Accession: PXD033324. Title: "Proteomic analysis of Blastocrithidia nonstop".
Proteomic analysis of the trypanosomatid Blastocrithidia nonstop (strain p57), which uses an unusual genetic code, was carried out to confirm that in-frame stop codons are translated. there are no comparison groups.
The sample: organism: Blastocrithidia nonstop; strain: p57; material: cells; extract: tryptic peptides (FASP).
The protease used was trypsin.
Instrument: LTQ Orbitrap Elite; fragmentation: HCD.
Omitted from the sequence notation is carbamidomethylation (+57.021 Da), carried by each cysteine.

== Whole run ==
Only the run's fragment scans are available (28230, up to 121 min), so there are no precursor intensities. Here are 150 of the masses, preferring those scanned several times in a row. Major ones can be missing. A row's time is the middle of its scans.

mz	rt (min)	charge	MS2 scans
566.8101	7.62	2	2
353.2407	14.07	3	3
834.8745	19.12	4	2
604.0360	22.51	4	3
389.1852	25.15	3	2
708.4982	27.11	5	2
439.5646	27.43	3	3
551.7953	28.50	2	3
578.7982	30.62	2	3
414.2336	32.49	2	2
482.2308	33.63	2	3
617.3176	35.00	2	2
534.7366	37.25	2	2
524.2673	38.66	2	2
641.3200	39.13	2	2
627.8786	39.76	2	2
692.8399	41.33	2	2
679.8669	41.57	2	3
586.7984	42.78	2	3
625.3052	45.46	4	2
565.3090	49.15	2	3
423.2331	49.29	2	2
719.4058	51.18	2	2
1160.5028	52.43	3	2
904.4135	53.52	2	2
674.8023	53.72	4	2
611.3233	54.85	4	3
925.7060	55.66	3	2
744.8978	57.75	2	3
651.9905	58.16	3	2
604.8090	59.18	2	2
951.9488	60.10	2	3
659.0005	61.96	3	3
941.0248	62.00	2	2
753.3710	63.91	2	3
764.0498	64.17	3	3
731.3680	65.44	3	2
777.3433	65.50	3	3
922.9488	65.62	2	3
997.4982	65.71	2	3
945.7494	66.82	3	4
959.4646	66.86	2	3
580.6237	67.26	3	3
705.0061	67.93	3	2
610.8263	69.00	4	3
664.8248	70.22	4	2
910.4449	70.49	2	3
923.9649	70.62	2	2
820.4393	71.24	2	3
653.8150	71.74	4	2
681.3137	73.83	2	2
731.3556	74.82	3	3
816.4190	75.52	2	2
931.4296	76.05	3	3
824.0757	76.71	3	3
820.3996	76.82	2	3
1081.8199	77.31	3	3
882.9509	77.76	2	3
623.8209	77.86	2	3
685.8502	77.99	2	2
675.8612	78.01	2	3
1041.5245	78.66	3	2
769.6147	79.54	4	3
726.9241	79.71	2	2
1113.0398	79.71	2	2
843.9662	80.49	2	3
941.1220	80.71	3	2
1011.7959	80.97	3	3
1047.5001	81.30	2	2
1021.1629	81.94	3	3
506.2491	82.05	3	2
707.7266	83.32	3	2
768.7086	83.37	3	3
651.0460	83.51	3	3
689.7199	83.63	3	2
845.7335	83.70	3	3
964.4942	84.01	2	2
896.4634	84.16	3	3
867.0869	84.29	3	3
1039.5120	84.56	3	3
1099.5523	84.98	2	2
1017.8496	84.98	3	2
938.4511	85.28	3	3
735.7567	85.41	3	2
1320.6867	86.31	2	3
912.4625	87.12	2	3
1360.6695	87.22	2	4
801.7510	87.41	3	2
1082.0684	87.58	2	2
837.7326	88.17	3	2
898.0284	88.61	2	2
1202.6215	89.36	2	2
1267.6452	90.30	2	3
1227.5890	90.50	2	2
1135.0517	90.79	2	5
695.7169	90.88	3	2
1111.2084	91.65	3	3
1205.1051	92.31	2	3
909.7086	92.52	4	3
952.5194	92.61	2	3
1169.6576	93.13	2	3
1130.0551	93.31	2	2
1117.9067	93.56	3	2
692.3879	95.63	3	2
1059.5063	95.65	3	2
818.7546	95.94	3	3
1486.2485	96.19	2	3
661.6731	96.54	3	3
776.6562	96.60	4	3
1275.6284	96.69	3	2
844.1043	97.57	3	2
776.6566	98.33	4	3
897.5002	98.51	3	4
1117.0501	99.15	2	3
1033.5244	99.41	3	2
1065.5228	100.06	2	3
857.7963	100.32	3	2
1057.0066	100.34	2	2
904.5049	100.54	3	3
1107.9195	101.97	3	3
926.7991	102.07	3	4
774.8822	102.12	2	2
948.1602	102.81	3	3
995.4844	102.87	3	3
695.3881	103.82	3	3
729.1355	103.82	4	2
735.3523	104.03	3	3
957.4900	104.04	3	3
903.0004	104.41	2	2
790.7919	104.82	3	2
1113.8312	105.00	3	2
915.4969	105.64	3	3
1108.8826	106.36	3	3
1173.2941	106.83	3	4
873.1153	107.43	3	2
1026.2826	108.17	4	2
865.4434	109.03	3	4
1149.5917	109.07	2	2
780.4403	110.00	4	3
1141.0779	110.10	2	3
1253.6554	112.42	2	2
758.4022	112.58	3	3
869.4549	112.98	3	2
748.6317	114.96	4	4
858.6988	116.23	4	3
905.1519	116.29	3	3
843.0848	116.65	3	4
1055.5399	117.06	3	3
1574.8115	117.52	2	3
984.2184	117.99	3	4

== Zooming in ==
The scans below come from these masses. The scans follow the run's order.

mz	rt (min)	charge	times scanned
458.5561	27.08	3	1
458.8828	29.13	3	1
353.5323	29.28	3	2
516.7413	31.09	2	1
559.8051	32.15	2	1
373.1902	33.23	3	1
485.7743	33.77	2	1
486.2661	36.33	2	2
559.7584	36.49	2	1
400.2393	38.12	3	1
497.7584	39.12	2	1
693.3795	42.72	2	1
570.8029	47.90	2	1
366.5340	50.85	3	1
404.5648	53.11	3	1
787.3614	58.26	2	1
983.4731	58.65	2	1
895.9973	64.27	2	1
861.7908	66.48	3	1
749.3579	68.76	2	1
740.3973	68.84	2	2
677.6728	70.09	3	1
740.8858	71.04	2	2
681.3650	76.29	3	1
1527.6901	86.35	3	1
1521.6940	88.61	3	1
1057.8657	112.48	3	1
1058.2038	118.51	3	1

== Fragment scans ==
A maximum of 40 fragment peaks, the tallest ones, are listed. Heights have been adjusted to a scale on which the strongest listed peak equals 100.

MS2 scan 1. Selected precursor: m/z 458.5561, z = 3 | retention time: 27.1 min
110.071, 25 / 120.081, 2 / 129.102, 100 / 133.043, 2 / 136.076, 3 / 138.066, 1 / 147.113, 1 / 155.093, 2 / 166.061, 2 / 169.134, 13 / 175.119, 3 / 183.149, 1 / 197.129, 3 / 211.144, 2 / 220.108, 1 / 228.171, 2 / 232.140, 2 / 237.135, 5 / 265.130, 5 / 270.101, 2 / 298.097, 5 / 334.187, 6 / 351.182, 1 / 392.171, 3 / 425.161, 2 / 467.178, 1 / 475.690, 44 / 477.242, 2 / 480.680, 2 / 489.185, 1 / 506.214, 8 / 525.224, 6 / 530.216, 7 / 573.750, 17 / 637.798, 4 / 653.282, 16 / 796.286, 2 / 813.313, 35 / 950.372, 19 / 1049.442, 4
Plausible peptides:
#1 VKPVHCFNCGR - very high
Assigned peaks: y1 = 175.119 | y2 = 232.140 | y3 = 392.171 | y4 = 506.214 | y5 = 653.282 | y6 = 813.313 | y7 = 950.372 | y7++ = 475.690 | y8 = 1049.442 | y8++ = 525.224 | y9++ = 573.750 | y10++ = 637.798 | b2 = 228.171 | y4-NH3 = 489.185 | y6-NH3 = 796.286 | y7-NH3++ = 467.178 | b2-NH3 = 211.144 | internal PV-CO = 169.134 | internal PV = 197.129 | internal VH = 237.135 | internal HC-CO = 270.101 | internal HC = 298.097 | internal PVH = 334.187 | imm. H = 110.071 | imm. F = 120.081 | imm. C(cam) = 133.043

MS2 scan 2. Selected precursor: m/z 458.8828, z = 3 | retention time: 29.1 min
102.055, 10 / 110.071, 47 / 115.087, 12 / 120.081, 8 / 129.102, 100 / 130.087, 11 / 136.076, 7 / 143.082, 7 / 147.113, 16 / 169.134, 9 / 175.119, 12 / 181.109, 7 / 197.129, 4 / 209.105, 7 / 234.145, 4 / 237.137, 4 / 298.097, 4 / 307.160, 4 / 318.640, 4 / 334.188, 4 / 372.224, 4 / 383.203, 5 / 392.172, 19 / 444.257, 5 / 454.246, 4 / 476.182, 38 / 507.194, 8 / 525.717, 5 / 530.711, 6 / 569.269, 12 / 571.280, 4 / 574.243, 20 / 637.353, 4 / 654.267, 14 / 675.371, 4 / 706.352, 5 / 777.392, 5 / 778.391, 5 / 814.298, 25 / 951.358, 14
Compared with scan 1, this peptide measures about 0.98 Da heavier. The peaks in common include scan 1's y1 and y3. Shifted by that mass, divided by the ion's charge: scan 1's y4 to 507.194, y5 to 654.267, y6 to 814.298, y7 to 951.358, y7++ to 476.182.
Plausible peptides:
#1 VKPVHCFN(deam)CGR - very high
Assigned peaks: y1 = 175.119 | y3 = 392.172 | y4 = 507.194 | y5 = 654.267 | y6 = 814.298 | y7 = 951.358 | y7++ = 476.182 | y8++ = 525.717 | y9++ = 574.243 | internal PV-CO = 169.134 | internal PV = 197.129 | internal HC = 298.097 | internal PVH = 334.188 | imm. H = 110.071 | imm. F = 120.081

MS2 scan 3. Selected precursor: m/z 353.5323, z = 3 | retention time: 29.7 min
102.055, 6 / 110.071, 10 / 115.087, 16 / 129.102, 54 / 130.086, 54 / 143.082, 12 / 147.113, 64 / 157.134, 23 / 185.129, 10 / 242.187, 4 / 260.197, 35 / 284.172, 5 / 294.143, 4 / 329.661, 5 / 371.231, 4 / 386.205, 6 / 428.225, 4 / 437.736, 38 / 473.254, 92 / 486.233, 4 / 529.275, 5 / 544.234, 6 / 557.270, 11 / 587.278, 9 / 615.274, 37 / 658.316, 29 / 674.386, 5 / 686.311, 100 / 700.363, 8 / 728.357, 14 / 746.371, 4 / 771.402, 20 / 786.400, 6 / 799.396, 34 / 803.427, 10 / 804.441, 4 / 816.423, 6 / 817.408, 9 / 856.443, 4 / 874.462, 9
Plausible peptides:
#1 IAAEREELK - low
#2 IAAEREEIK - low
Assigned peaks for the first candidate: y1 = 147.113 | y2 = 260.197 | y5 = 674.386 | y6 = 803.427 | y7 = 874.462 | y7++ = 437.736 | y8++ = 473.254 | b2 = 185.129 | b7 = 799.396 | y1-H2O = 129.102 | y1-NH3 = 130.086 | y2-H2O = 242.187 | y3-H2O = 371.231 | y6-NH3 = 786.400 | a2 = 157.134 | a7 = 771.402 | internal AA-CO = 115.087 | internal AA = 143.082 | internal AAER = 428.225 | internal AERE = 486.233 | internal EREE = 544.234 | imm. E = 102.055

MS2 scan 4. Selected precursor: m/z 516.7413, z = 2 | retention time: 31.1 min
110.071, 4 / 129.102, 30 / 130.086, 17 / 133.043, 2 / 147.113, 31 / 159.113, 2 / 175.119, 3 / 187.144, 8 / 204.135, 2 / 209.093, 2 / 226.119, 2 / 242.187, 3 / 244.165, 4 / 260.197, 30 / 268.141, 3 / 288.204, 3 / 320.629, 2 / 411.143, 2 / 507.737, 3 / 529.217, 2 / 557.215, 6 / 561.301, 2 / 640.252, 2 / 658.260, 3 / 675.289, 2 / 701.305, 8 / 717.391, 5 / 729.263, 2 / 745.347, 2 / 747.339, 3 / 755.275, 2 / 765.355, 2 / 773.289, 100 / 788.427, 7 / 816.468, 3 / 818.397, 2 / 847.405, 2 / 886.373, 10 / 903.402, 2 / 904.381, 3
Plausible peptides:
#1 (pyro)-QRCETDLK - very high
Assigned peaks: y1 = 147.113 | y2 = 260.197 | b2 = 268.141 | b4 = 557.215 | b5 = 658.260 | b6 = 773.289 | b7 = 886.373 | y1-H2O = 129.102 | y1-NH3 = 130.086 | y2-H2O = 242.187 | y6-H2O = 747.339 | b3-NH3 = 411.143 | b5-H2O = 640.252 | b5-H2O++ = 320.629 | b6-H2O = 755.275 | a4 = 529.217 | prec-H2O++ = 507.737 | imm. C(cam) = 133.043

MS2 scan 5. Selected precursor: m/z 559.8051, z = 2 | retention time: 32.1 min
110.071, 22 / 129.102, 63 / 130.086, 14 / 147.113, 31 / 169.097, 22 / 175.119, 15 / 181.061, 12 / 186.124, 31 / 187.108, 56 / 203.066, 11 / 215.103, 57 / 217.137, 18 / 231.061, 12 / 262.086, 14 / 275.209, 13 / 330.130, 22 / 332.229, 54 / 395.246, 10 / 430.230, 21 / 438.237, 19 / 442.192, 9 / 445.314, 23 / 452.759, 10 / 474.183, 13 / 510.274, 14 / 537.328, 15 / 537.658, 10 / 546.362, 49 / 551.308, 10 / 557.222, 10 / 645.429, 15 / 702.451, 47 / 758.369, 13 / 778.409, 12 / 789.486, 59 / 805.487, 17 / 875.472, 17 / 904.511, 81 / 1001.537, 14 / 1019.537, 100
Plausible peptides:
#1 VDDSGVTIGKK - very high
Assigned peaks: y1 = 147.113 | y2 = 275.209 | y3 = 332.229 | y4 = 445.314 | y5 = 546.362 | y6 = 645.429 | y7 = 702.451 | y8 = 789.486 | y8++ = 395.246 | y9 = 904.511 | y9++ = 452.759 | y10 = 1019.537 | y10++ = 510.274 | b2 = 215.103 | b3 = 330.130 | b5 = 474.183 | y1-H2O = 129.102 | y1-NH3 = 130.086 | a2 = 187.108 | internal GK = 186.124 | internal DS = 203.066 | internal DD = 231.061

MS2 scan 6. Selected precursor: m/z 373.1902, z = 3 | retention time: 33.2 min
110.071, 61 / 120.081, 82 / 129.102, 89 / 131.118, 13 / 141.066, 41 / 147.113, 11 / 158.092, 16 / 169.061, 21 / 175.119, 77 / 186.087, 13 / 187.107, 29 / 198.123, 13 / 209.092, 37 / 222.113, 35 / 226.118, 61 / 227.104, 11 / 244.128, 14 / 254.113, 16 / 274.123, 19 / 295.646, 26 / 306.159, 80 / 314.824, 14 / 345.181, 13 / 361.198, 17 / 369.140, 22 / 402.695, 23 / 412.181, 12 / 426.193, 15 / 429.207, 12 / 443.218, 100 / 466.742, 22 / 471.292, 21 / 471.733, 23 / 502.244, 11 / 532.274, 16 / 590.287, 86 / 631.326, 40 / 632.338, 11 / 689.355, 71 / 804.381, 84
Plausible peptides:
#1 ANKDVFHMR - very high
Assigned peaks: y1 = 175.119 | y2 = 306.159 | y3 = 443.218 | y3++ = 222.113 | y4 = 590.287 | y4++ = 295.646 | y5 = 689.355 | y5++ = 345.181 | y6 = 804.381 | y6++ = 402.695 | y7++ = 466.742 | b2 = 186.087 | b4 = 429.207 | y3-NH3 = 426.193 | b2-NH3 = 169.061 | b4-NH3 = 412.181 | a2 = 158.092 | internal KD = 244.128 | imm. H = 110.071 | imm. F = 120.081

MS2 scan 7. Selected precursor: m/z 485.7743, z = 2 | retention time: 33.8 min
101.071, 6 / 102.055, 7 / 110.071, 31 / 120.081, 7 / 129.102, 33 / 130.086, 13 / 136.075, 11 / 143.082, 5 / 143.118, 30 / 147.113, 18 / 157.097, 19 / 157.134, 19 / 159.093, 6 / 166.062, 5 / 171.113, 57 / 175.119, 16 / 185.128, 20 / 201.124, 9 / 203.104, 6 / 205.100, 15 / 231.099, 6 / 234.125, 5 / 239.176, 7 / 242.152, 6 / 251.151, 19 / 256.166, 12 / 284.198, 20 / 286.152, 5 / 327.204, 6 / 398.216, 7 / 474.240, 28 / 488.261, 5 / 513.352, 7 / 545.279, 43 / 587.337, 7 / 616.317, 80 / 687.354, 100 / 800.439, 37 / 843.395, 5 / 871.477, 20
Plausible peptides:
#1 VALAAAGNQR - very high
Assigned peaks: y1 = 175.119 | y4 = 474.240 | y5 = 545.279 | y6 = 616.317 | y7 = 687.354 | y8 = 800.439 | y9 = 871.477 | b2 = 171.113 | b3 = 284.198 | y2-NH3 = 286.152 | a2 = 143.118 | internal AA = 143.082 | internal AL-CO = 157.134 | internal AL = 185.128 | internal ALA = 256.166 | internal ALAA = 327.204 | imm. Q = 101.071

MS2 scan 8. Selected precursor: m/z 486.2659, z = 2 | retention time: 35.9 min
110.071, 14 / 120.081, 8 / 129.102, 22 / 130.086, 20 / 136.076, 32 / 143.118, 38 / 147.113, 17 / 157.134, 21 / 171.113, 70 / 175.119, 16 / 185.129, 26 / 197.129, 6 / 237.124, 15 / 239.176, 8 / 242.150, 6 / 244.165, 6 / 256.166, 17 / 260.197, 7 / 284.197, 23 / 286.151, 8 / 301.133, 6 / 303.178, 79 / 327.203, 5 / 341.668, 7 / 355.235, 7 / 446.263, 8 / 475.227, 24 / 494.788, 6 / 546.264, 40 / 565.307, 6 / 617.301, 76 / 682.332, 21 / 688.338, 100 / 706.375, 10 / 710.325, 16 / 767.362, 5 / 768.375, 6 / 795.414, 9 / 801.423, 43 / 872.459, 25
Relative to scan 7, the neutral mass is about 0.98 Da heavier. Shared peaks include scan 7's b2, b3 and y1. Moved by the same mass: that scan's y4 to 475.227, y5 to 546.264, y6 to 617.301, y7 to 688.338, y8 to 801.423.
Plausible peptides:
#1 VALAAAGN(deam)QR - very high
Assigned peaks: y1 = 175.119 | y2 = 303.178 | y4 = 475.227 | y5 = 546.264 | y6 = 617.301 | y7 = 688.338 | y8 = 801.423 | y9 = 872.459 | b2 = 171.113 | b3 = 284.197 | b4 = 355.235 | y2-NH3 = 286.151 | a2 = 143.118 | internal AL-CO = 157.134 | internal AL = 185.129 | internal ALA = 256.166 | internal ALAA = 327.203

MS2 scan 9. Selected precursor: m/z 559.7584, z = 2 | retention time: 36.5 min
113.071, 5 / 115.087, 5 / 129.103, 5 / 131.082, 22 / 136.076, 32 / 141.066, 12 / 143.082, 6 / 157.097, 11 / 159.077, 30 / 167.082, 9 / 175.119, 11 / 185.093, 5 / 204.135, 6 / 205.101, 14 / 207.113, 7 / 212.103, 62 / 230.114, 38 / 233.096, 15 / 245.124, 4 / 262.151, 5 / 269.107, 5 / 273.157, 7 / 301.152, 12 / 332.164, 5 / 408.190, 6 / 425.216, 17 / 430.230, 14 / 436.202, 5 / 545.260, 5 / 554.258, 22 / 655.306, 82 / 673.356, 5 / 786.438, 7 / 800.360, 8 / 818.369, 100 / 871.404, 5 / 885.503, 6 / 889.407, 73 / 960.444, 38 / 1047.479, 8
Plausible peptides:
#1 ASAAYTEYSR - very high
Assigned peaks: y1 = 175.119 | y2 = 262.151 | y3 = 425.216 | y4 = 554.258 | y5 = 655.306 | y6 = 818.369 | y7 = 889.407 | y8 = 960.444 | y9 = 1047.479 | b2 = 159.077 | b3 = 230.114 | b4 = 301.152 | y2-NH3 = 245.124 | y3-NH3 = 408.190 | y6-H2O = 800.360 | y7-H2O = 871.404 | y7-H2O++ = 436.202 | b2-H2O = 141.066 | b3-H2O = 212.103 | a2 = 131.082 | a4 = 273.157 | internal AA-CO = 115.087 | internal AA = 143.082 | imm. Y = 136.076

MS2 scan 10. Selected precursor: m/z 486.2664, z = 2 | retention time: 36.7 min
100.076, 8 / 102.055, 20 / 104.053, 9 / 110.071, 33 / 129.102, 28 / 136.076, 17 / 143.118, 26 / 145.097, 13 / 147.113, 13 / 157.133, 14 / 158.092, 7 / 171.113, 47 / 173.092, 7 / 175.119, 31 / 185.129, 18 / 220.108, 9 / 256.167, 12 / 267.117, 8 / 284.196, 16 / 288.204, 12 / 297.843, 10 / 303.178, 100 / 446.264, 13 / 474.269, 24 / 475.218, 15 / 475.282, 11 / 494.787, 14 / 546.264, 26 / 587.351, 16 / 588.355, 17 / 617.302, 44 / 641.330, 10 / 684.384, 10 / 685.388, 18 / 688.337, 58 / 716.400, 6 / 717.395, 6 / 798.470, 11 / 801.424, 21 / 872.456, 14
The same precursor as scan 8. Recurring here: that scan's b3, y1, y2, y5, y6, y7, y8 and y9.
Plausible peptides:
#1 VALAAAGN(deam)QR - very high
Assigned peaks: y1 = 175.119 | y2 = 303.178 | y5 = 546.264 | y6 = 617.302 | y7 = 688.337 | y8 = 801.424 | y9 = 872.456 | b2 = 171.113 | b3 = 284.196 | y1-NH3 = 158.092 | a2 = 143.118 | internal AL-CO = 157.133 | internal AL = 185.129 | internal ALA = 256.167

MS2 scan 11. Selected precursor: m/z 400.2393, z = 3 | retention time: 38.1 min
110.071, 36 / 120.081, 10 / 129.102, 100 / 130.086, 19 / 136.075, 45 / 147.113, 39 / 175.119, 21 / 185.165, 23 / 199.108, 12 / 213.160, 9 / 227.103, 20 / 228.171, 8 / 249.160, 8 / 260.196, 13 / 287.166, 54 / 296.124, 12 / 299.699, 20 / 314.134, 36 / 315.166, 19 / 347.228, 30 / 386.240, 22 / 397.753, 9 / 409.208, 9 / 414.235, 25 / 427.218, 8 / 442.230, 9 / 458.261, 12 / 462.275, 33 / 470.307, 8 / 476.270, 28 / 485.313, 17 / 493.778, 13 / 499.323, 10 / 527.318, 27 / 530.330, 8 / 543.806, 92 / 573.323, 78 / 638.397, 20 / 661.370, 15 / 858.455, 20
Plausible peptides:
#1 IVKGEVPESIK - very high
Assigned peaks: y1 = 147.113 | y2 = 260.196 | y3 = 347.228 | y4 = 476.270 | y5 = 573.323 | y5++ = 287.166 | y8 = 858.455 | y9++ = 493.778 | b2 = 213.160 | b5 = 527.318 | y1-H2O = 129.102 | y1-NH3 = 130.086 | y4-H2O = 458.261 | a2 = 185.165 | a5 = 499.323 | internal PES-H2O = 296.124 | internal PES = 314.134 | internal KGE = 315.166 | internal VKGE = 414.235 | internal PESI = 427.218

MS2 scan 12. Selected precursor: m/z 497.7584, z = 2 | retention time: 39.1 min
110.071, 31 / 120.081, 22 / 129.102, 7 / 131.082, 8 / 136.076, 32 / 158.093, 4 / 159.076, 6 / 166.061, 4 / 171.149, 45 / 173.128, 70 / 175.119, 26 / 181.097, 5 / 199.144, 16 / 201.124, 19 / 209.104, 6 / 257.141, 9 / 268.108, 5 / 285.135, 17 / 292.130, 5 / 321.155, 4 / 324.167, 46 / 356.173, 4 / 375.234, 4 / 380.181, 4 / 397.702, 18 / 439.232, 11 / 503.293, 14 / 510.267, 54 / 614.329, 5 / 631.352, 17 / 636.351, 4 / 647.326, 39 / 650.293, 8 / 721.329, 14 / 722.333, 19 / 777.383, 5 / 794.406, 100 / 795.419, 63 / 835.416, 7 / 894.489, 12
Plausible peptides:
#1 SIFHATYR - very high
Assigned peaks: y1 = 175.119 | y3 = 439.232 | y4 = 510.267 | y5 = 647.326 | y5++ = 324.167 | y6++ = 397.702 | b2 = 201.124 | y1-NH3 = 158.093 | y2-NH3 = 321.155 | a2 = 173.128 | internal HA = 209.104 | internal FH-CO = 257.141 | internal FH = 285.135 | internal FHA = 356.173 | imm. H = 110.071 | imm. F = 120.081 | imm. Y = 136.076

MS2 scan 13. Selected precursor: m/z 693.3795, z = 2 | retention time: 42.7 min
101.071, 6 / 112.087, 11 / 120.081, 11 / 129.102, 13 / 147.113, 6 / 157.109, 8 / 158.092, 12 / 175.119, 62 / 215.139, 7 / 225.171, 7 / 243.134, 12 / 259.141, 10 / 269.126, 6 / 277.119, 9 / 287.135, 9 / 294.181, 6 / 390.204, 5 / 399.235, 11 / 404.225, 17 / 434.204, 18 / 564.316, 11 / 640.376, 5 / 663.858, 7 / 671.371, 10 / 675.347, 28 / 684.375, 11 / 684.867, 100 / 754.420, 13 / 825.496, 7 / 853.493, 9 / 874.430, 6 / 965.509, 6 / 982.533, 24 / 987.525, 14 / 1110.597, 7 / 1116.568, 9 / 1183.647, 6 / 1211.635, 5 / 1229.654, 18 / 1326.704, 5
Plausible peptides:
#1 RLELQNVEQTR - very high
Assigned peaks: y1 = 175.119 | y3 = 404.225 | y7 = 874.430 | y8 = 987.525 | y9 = 1116.568 | y10 = 1229.654 | b3 = 399.235 | b5 = 640.376 | b6 = 754.420 | b7 = 853.493 | b8 = 982.533 | b9 = 1110.597 | b10 = 1211.635 | y1-H2O = 157.109 | y1-NH3 = 158.092 | y2-NH3 = 259.141 | b8-NH3 = 965.509 | a7 = 825.496 | a10 = 1183.647 | prec-H2O++ = 684.375 | prec-NH3++ = 684.867 | internal LE-CO = 215.139 | internal LE = 243.134 | imm. Q = 101.071 | imm. R-NH3 = 112.087

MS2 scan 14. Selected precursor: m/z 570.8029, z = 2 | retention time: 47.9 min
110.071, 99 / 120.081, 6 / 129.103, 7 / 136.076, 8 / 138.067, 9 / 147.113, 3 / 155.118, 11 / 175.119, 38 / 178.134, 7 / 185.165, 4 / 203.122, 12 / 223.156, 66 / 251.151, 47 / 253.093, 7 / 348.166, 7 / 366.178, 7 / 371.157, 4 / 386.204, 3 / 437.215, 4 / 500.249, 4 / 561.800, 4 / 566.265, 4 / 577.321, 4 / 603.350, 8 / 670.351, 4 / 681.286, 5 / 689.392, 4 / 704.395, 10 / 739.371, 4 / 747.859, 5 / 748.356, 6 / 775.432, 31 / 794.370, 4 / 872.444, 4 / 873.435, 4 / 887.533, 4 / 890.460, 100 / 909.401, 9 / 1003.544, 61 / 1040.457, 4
Plausible peptides:
#1 HLDATTVLDR - very high
Assigned peaks: y1 = 175.119 | y5 = 603.350 | y6 = 704.395 | y7 = 775.432 | y8 = 890.460 | y9 = 1003.544 | b2 = 251.151 | b3 = 366.178 | b4 = 437.215 | y3-NH3 = 386.204 | y8-H2O = 872.444 | y8-NH3 = 873.435 | b3-H2O = 348.166 | a2 = 223.156 | prec-H2O++ = 561.800 | imm. H = 110.071

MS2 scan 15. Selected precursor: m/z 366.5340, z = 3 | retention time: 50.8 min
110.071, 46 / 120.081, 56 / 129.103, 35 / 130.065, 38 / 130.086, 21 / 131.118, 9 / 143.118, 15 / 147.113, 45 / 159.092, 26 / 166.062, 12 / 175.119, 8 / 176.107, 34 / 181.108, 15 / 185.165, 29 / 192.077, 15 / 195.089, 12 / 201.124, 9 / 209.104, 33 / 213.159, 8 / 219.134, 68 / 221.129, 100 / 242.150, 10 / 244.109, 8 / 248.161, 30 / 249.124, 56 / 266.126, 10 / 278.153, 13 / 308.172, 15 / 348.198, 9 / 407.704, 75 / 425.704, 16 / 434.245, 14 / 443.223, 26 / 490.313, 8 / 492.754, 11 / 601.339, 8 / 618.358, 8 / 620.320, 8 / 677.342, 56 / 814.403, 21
Plausible peptides:
#1 IVAHGWWTK - very high
Assigned peaks: y1 = 147.113 | y2 = 248.161 | y3 = 434.245 | y4 = 620.320 | y5 = 677.342 | y6 = 814.403 | y6++ = 407.704 | y7++ = 443.223 | y8++ = 492.754 | b2 = 213.159 | y1-H2O = 129.103 | y1-NH3 = 130.086 | a2 = 185.165 | internal AH-CO = 181.108 | internal HG = 195.089 | internal AH = 209.104 | internal GW = 244.109 | internal AHG = 266.126 | internal VAH = 308.172 | imm. H = 110.071 | imm. W = 159.092

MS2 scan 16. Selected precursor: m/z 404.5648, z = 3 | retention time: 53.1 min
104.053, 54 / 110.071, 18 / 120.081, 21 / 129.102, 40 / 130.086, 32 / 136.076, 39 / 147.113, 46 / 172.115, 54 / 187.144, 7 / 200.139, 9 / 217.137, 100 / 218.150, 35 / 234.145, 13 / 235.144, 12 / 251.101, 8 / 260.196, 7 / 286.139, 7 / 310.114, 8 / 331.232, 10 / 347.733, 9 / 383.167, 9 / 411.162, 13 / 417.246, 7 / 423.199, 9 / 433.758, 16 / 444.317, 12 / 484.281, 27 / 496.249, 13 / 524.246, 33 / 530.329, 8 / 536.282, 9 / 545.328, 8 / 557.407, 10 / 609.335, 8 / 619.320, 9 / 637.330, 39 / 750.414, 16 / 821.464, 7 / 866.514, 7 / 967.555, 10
Plausible peptides:
#1 MITGDHLLIAK - very high
Assigned peaks: y1 = 147.113 | y2 = 218.150 | y3 = 331.232 | y4 = 444.317 | y5 = 557.407 | y6++ = 347.733 | y8 = 866.514 | y8++ = 433.758 | y9 = 967.555 | y9++ = 484.281 | y1-H2O = 129.102 | y1-NH3 = 130.086 | y2-H2O = 200.139 | a2 = 217.137 | internal GDH = 310.114 | internal TGDH = 411.162 | internal GDHL = 423.199 | imm. M = 104.053 | imm. H = 110.071

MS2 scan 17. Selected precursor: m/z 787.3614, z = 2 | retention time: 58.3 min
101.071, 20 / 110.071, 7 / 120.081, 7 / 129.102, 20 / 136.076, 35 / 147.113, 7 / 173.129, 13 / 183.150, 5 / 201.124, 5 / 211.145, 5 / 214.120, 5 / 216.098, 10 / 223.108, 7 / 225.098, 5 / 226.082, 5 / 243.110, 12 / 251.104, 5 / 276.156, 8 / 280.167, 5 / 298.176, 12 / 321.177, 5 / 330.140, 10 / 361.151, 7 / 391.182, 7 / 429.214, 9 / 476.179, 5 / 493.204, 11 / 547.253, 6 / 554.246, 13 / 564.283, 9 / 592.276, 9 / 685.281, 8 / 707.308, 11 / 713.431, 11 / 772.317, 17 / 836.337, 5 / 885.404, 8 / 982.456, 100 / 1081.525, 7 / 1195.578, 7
Plausible peptides:
#1 YSQNVPLSMYDEK - very high
Assigned peaks: y1 = 147.113 | y2 = 276.156 | y3 = 391.182 | y4 = 554.246 | y5 = 685.281 | y6 = 772.317 | y7 = 885.404 | y8 = 982.456 | y9 = 1081.525 | y10 = 1195.578 | b2 = 251.104 | b4 = 493.204 | b5 = 592.276 | y1-H2O = 129.102 | b3-H2O = 361.151 | b4-NH3 = 476.179 | a2 = 223.108 | internal LS-CO = 173.129 | internal PL-CO = 183.150 | internal LS = 201.124 | internal PL = 211.145 | internal NV = 214.120 | internal SQ = 216.098 | internal QN = 243.110 | internal PLS-H2O = 280.167 | internal PLS = 298.176 | internal SQN = 330.140 | internal PLSM = 429.214 | internal PLSMYD = 707.308 | imm. Q = 101.071 | imm. Y = 136.076

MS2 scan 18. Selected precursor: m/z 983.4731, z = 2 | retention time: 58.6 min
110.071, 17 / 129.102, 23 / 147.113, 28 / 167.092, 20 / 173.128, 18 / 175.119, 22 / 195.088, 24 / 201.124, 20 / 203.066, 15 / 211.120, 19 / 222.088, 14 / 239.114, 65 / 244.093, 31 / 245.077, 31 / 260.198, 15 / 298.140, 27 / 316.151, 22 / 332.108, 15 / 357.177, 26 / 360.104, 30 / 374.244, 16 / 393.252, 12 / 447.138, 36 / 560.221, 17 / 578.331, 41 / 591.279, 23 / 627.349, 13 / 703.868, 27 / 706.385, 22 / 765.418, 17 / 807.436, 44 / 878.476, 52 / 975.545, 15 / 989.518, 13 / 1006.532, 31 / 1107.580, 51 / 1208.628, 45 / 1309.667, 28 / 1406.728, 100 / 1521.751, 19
Plausible peptides:
#1 LSDEDPTTTQATQGFNIK - very high
Assigned peaks: y1 = 147.113 | y2 = 260.198 | y3 = 374.244 | y5 = 578.331 | y6 = 706.385 | y7 = 807.436 | y8 = 878.476 | y9 = 1006.532 | y10 = 1107.580 | y11 = 1208.628 | y12 = 1309.667 | y13 = 1406.728 | y13++ = 703.868 | y14 = 1521.751 | b2 = 201.124 | b3 = 316.151 | b5 = 560.221 | y1-H2O = 129.102 | b3-H2O = 298.140 | a2 = 173.128 | internal SD = 203.066 | internal DE = 245.077 | internal SDE = 332.108 | internal DED = 360.104 | internal SDED = 447.138

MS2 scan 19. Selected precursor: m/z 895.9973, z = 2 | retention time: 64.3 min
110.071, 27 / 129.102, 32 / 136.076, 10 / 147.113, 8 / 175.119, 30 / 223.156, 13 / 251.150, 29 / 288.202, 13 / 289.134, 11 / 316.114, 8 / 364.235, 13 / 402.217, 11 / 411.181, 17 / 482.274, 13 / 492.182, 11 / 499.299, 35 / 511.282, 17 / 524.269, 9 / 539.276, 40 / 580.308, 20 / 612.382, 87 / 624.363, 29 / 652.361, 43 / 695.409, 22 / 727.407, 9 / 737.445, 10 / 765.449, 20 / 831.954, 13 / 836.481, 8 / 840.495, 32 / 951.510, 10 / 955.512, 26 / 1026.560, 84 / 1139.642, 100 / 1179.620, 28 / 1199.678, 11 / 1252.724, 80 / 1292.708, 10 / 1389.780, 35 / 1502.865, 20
Plausible peptides:
#1 KCLHLIADLDIPVQR - very high
Assigned peaks: y1 = 175.119 | y4 = 499.299 | y5 = 612.382 | y6 = 727.407 | y7 = 840.495 | y9 = 1026.560 | y10 = 1139.642 | y11 = 1252.724 | y13 = 1502.865 | y14++ = 831.954 | b2 = 289.134 | b3 = 402.217 | b4 = 539.276 | b5 = 652.361 | b6 = 765.449 | b7 = 836.481 | b8 = 951.510 | b10 = 1179.620 | b11 = 1292.708 | y4-NH3 = 482.274 | a4 = 511.282 | a5 = 624.363 | a6 = 737.445 | internal LH-CO = 223.156 | internal LH = 251.150 | internal LHL = 364.235 | internal CLH = 411.181 | internal CLHL = 524.269 | imm. H = 110.071

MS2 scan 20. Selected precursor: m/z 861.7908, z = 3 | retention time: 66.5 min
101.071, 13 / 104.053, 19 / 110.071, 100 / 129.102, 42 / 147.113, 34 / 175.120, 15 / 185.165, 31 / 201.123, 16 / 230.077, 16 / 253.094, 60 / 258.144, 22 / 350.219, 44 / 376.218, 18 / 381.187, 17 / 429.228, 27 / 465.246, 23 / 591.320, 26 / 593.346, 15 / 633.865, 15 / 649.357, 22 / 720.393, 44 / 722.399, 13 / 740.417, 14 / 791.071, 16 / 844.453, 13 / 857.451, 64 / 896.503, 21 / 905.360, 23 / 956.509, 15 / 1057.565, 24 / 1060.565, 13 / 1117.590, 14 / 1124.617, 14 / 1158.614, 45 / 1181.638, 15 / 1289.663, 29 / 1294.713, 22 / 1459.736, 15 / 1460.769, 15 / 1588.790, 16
Plausible peptides: none found

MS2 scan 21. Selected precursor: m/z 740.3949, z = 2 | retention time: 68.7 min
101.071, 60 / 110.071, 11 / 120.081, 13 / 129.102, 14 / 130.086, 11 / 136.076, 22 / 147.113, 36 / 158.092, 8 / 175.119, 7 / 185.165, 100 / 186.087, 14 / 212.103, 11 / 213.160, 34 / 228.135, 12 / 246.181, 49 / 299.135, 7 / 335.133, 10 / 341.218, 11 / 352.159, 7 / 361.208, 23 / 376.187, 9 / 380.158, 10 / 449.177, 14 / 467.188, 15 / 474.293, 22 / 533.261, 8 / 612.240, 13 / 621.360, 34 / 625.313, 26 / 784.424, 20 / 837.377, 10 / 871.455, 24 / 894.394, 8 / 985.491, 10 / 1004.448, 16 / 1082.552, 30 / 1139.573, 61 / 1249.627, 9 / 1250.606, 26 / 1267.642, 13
Plausible peptides:
#1 LVQGPNSYFLDVK - very high
Assigned peaks: y1 = 147.113 | y2 = 246.181 | y3 = 361.208 | y4 = 474.293 | y5 = 621.360 | y6 = 784.424 | y7 = 871.455 | y8 = 985.491 | y9 = 1082.552 | y10 = 1139.573 | y11 = 1267.642 | b2 = 213.160 | b3 = 341.218 | y1-H2O = 129.102 | y1-NH3 = 130.086 | y9-NH3++ = 533.261 | y11-H2O = 1249.627 | y11-NH3 = 1250.606 | y11-H2O++ = 625.313 | a2 = 185.165 | internal QG-CO = 158.092 | internal QG = 186.087 | internal PN = 212.103 | internal VQ = 228.135 | internal PNS = 299.135 | internal FLD = 376.187 | imm. Q = 101.071 | imm. F = 120.081 | imm. Y = 136.076

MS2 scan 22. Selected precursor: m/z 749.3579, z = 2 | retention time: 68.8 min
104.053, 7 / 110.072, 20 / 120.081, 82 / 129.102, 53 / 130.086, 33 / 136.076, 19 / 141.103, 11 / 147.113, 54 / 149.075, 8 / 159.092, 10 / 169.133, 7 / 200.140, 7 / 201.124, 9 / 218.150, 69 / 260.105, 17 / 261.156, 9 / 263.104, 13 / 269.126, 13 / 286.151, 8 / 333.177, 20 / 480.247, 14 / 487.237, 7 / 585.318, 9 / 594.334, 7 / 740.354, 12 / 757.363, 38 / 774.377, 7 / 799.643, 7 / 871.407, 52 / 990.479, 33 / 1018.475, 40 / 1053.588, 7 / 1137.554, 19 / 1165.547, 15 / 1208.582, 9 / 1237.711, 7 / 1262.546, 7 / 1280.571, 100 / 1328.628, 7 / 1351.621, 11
Plausible peptides:
#1 ERLWGDNFFDAK - very high
Assigned peaks: y1 = 147.113 | y2 = 218.150 | y3 = 333.177 | y4 = 480.247 | b2 = 286.151 | b4 = 585.318 | b6 = 757.363 | b7 = 871.407 | b8 = 1018.475 | b9 = 1165.547 | b10 = 1280.571 | b11 = 1351.621 | y1-H2O = 129.102 | y1-NH3 = 130.086 | y2-H2O = 200.140 | y2-NH3 = 201.124 | b2-NH3 = 269.126 | a8 = 990.479 | a9 = 1137.554 | prec-H2O++ = 740.354 | internal FD = 263.104 | imm. F = 120.081 | imm. W = 159.092

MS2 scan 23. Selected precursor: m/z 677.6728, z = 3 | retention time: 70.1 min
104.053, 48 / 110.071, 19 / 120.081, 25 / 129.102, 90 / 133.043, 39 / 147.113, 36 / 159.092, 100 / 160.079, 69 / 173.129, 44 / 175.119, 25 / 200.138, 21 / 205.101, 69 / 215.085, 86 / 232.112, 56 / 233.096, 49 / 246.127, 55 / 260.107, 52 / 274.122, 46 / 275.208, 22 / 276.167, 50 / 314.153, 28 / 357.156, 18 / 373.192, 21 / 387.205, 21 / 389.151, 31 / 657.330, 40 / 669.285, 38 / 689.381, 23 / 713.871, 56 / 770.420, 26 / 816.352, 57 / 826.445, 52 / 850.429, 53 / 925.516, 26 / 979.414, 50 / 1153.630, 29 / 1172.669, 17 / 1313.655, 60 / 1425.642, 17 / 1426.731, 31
Plausible peptides:
#1 MTVCLLCDLVHEDVAKK - very high
Assigned peaks: y1 = 147.113 | y2 = 275.208 | y6 = 689.381 | y7 = 826.445 | y8 = 925.516 | y10 = 1153.630 | y11 = 1313.655 | y11++ = 657.330 | y12 = 1426.731 | y12++ = 713.871 | y13++ = 770.420 | y14++ = 850.429 | b2 = 233.096 | y1-H2O = 129.102 | b2-H2O = 215.085 | b3-H2O = 314.153 | a2 = 205.101 | internal AK = 200.138 | internal VC-CO = 232.112 | internal CL-CO = 246.127 | internal VC = 260.107 | internal CL = 274.122 | internal VCL = 373.192 | internal CLL = 387.205 | internal LCD = 389.151 | imm. M = 104.053 | imm. H = 110.071 | imm. C(cam) = 133.043

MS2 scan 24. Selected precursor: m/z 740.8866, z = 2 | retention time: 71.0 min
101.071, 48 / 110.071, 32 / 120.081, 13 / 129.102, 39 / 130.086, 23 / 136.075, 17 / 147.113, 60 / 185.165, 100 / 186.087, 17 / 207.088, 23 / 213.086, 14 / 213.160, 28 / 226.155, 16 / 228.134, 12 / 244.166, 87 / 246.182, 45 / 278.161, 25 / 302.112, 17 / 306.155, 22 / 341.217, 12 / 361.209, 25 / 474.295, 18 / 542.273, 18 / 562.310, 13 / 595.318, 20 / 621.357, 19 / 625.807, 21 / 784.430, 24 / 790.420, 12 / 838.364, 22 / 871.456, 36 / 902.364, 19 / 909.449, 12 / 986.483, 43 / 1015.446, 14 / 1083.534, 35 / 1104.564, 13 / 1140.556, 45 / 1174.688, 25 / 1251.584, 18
Against scan 21, this peptide measures about 0.98 Da heavier. Shared peaks include that scan's b3, y1, y2, y3, y4, y5, y6 and y7. Moved by the same mass: scan 21's y8 to 986.483, y9 to 1083.534, y10 to 1140.556.
Plausible peptides:
#1 LVQGPN(deam)SYFLDVK - very high
Assigned peaks: y1 = 147.113 | y2 = 246.182 | y3 = 361.209 | y4 = 474.295 | y5 = 621.357 | y6 = 784.430 | y7 = 871.456 | y8 = 986.483 | y9 = 1083.534 | y9++ = 542.273 | y10 = 1140.556 | b2 = 213.160 | b3 = 341.217 | y1-H2O = 129.102 | y1-NH3 = 130.086 | y11-NH3 = 1251.584 | y11-H2O++ = 625.807 | a2 = 185.165 | internal QG = 186.087 | internal PN(deam) = 213.086 | internal VQ = 228.134 | imm. Q = 101.071 | imm. F = 120.081 | imm. Y = 136.075

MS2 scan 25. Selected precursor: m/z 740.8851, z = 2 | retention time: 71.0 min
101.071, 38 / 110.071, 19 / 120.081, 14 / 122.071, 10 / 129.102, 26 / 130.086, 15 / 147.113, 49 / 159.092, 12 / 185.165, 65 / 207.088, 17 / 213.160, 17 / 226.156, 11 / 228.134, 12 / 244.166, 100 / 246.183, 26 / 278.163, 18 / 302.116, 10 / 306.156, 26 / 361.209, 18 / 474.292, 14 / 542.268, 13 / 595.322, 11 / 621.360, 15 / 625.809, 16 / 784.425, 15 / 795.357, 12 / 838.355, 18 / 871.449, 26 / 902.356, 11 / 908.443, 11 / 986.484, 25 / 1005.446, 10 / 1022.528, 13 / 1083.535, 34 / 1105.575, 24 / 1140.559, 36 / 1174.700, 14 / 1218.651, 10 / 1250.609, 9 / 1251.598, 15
Same precursor as scan 24 and at about the same time. Shared peaks include that scan's y4, y5, y6, y7, y8, y9, y9++ and y10.
Plausible peptides:
#1 LVQGPN(deam)SYFLDVK - very high
Assigned peaks: y1 = 147.113 | y2 = 246.183 | y3 = 361.209 | y4 = 474.292 | y5 = 621.360 | y6 = 784.425 | y7 = 871.449 | y8 = 986.484 | y9 = 1083.535 | y9++ = 542.268 | y10 = 1140.559 | b2 = 213.160 | y1-H2O = 129.102 | y1-NH3 = 130.086 | y11-H2O = 1250.609 | y11-NH3 = 1251.598 | y11-H2O++ = 625.809 | a2 = 185.165 | internal VQ = 228.134 | imm. Q = 101.071 | imm. F = 120.081

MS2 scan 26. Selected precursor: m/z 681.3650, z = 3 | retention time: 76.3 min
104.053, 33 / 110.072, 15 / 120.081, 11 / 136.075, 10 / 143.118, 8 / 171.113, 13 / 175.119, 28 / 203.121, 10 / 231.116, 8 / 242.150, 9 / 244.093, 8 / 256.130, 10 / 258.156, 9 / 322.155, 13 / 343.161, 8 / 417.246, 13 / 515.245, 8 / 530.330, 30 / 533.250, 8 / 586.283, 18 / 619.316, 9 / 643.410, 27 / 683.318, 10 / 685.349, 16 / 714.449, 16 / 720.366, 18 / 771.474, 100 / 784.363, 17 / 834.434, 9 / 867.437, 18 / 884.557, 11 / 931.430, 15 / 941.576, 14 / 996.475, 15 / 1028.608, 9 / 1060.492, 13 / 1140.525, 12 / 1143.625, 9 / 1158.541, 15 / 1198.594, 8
Plausible peptides:
#1 MVFHAVGGGTGSGLGALLLER - very high
Assigned peaks: y1 = 175.119 | y3 = 417.246 | y4 = 530.330 | y5 = 643.410 | y6 = 714.449 | y7 = 771.474 | y8 = 884.557 | y9 = 941.576 | y10 = 1028.608 | b2 = 231.116 | b4 = 515.245 | b5 = 586.283 | b6 = 685.349 | b13 = 1158.541 | b11-H2O = 996.475 | b13-H2O = 1140.525 | a2 = 203.121 | internal AV-CO = 143.118 | internal AV = 171.113 | internal LGA = 242.150 | imm. M = 104.053 | imm. H = 110.072 | imm. F = 120.081

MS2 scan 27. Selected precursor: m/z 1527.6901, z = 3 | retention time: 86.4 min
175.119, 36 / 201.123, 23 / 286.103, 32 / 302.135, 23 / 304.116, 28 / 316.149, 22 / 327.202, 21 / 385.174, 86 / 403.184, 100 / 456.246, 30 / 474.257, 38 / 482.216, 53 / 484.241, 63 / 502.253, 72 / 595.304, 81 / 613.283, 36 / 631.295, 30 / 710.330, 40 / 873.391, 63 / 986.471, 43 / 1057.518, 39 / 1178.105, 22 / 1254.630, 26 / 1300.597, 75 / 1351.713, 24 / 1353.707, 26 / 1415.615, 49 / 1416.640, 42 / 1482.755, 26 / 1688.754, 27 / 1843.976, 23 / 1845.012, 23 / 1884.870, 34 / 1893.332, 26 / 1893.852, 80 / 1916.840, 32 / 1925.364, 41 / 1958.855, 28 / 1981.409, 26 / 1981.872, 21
Plausible peptides:
#1 VSDTVVEPYNTTLSVHQLVENSDESM(ox)CIDNEALYDICFR as its M+2 isotope - high
Assigned peaks: y1 = 175.119 | y3 = 482.216 | y4 = 595.304 | y5 = 710.330 | y6 = 873.391 | y7 = 986.471 | y8 = 1057.518 | y10 = 1300.597 | y11 = 1415.615 | y13 = 1688.754 | y32++ = 1925.364 | b3 = 302.135 | b4 = 403.184 | b5 = 502.253 | y32-NH3++ = 1916.840 | b4-H2O = 385.174 | b5-H2O = 484.241 | a5 = 474.257 | internal TV = 201.123 | internal SDT-H2O = 286.103 | internal SDT = 304.116 | internal DTV = 316.149 | internal LVEN = 456.246

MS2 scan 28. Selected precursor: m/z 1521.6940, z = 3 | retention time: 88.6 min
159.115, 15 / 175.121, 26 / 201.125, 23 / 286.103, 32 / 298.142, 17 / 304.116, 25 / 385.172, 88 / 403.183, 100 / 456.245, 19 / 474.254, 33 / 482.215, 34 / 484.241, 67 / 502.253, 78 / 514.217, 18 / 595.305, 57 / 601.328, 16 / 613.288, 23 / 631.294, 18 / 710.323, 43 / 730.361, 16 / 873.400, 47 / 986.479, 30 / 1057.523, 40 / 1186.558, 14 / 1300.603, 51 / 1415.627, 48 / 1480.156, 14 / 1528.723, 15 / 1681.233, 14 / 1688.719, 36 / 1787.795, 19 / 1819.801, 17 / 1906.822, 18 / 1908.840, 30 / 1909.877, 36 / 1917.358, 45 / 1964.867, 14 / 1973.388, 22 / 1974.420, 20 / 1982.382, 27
Plausible peptides:
#1 VSDTVVEPYNTTLSVHQLVENSDESMCIDNEALYDICFR - high
Assigned peaks: y1 = 175.121 | y3 = 482.215 | y4 = 595.305 | y5 = 710.323 | y6 = 873.400 | y7 = 986.479 | y8 = 1057.523 | y9 = 1186.558 | y10 = 1300.603 | y11 = 1415.627 | y12 = 1528.723 | y13 = 1688.719 | y14 = 1819.801 | y15 = 1906.822 | y32++ = 1917.358 | b4 = 403.183 | b5 = 502.253 | b6 = 601.328 | b7 = 730.361 | y32-NH3++ = 1908.840 | y33-NH3++ = 1973.388 | b4-H2O = 385.172 | b5-H2O = 484.241 | a2 = 159.115 | a5 = 474.254 | internal TV = 201.125 | internal SDT-H2O = 286.103 | internal SDT = 304.116 | internal LVEN = 456.245

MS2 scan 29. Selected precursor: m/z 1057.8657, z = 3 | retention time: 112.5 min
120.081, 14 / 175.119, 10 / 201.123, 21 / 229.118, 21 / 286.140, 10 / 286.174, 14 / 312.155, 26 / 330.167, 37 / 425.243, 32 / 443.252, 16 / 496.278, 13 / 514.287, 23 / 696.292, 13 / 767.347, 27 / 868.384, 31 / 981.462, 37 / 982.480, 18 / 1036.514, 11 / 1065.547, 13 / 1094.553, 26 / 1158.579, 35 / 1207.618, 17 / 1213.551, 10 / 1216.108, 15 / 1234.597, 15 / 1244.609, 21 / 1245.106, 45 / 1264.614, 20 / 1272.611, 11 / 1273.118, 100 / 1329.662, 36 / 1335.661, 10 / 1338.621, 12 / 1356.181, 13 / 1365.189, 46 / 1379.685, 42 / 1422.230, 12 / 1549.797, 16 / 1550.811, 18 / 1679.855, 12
Plausible peptides:
#1 DLTLALGGTGEAVFGLAGM(ox)GDLILTASSEMSR as its M+2 isotope - high
Assigned peaks: y1 = 175.119 | y6 = 696.292 | y7 = 767.347 | y8 = 868.384 | y9 = 981.462 | y10 = 1094.553 | y11 = 1207.618 | y13 = 1379.685 | b2 = 229.118 | b3 = 330.167 | b4 = 443.252 | b5 = 514.287 | y25-H2O++ = 1234.597 | b3-H2O = 312.155 | b4-H2O = 425.243 | b5-H2O = 496.278 | a2 = 201.123 | internal GDL = 286.140 | internal TLA = 286.174 | imm. F = 120.081

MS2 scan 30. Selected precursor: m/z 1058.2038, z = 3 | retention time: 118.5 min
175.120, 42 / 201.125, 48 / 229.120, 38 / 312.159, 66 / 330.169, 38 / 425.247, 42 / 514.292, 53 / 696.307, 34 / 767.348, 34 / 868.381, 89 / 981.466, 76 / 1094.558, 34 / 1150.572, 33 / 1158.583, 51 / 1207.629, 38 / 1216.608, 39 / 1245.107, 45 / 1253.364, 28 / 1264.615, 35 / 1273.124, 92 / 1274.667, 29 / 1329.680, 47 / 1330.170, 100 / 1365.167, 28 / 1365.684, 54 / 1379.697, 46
Plausible peptides:
#1 DLTLALGGTGEAVFGLAGM(ox)GDLILTASSEMSR as its M+3 isotope - high
Assigned peaks: y1 = 175.120 | y6 = 696.307 | y7 = 767.348 | y8 = 868.381 | y9 = 981.466 | y10 = 1094.558 | y11 = 1207.629 | y13 = 1379.697 | b2 = 229.120 | b3 = 330.169 | b5 = 514.292 | b3-H2O = 312.159 | b4-H2O = 425.247 | a2 = 201.125

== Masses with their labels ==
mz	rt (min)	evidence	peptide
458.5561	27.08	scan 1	VKPVHCFNCGR
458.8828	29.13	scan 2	VKPVHCFN(deam)CGR
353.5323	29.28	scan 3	IAAEREELK (I or L uncertain)
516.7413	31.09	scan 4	(pyro)-QRCETDLK
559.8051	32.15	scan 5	VDDSGVTIGKK
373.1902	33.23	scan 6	ANKDVFHMR
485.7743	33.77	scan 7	VALAAAGNQR
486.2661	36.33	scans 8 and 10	VALAAAGN(deam)QR
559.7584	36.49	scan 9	ASAAYTEYSR
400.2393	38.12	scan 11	IVKGEVPESIK
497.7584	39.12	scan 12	SIFHATYR
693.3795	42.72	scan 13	RLELQNVEQTR
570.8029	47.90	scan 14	HLDATTVLDR
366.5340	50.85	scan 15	IVAHGWWTK
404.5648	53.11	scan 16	MITGDHLLIAK
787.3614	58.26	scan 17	YSQNVPLSMYDEK
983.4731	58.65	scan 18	LSDEDPTTTQATQGFNIK
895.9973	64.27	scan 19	KCLHLIADLDIPVQR
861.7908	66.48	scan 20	unassigned
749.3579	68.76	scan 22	ERLWGDNFFDAK
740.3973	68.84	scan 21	LVQGPNSYFLDVK
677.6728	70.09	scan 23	MTVCLLCDLVHEDVAKK
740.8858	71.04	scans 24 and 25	LVQGPN(deam)SYFLDVK
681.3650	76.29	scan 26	MVFHAVGGGTGSGLGALLLER
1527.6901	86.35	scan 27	VSDTVVEPYNTTLSVHQLVENSDESM(ox)CIDNEALYDICFR as its M+2 isotope
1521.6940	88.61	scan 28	VSDTVVEPYNTTLSVHQLVENSDESMCIDNEALYDICFR
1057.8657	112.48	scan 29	DLTLALGGTGEAVFGLAGM(ox)GDLILTASSEMSR as its M+2 isotope
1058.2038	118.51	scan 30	DLTLALGGTGEAVFGLAGM(ox)GDLILTASSEMSR as its M+3 isotope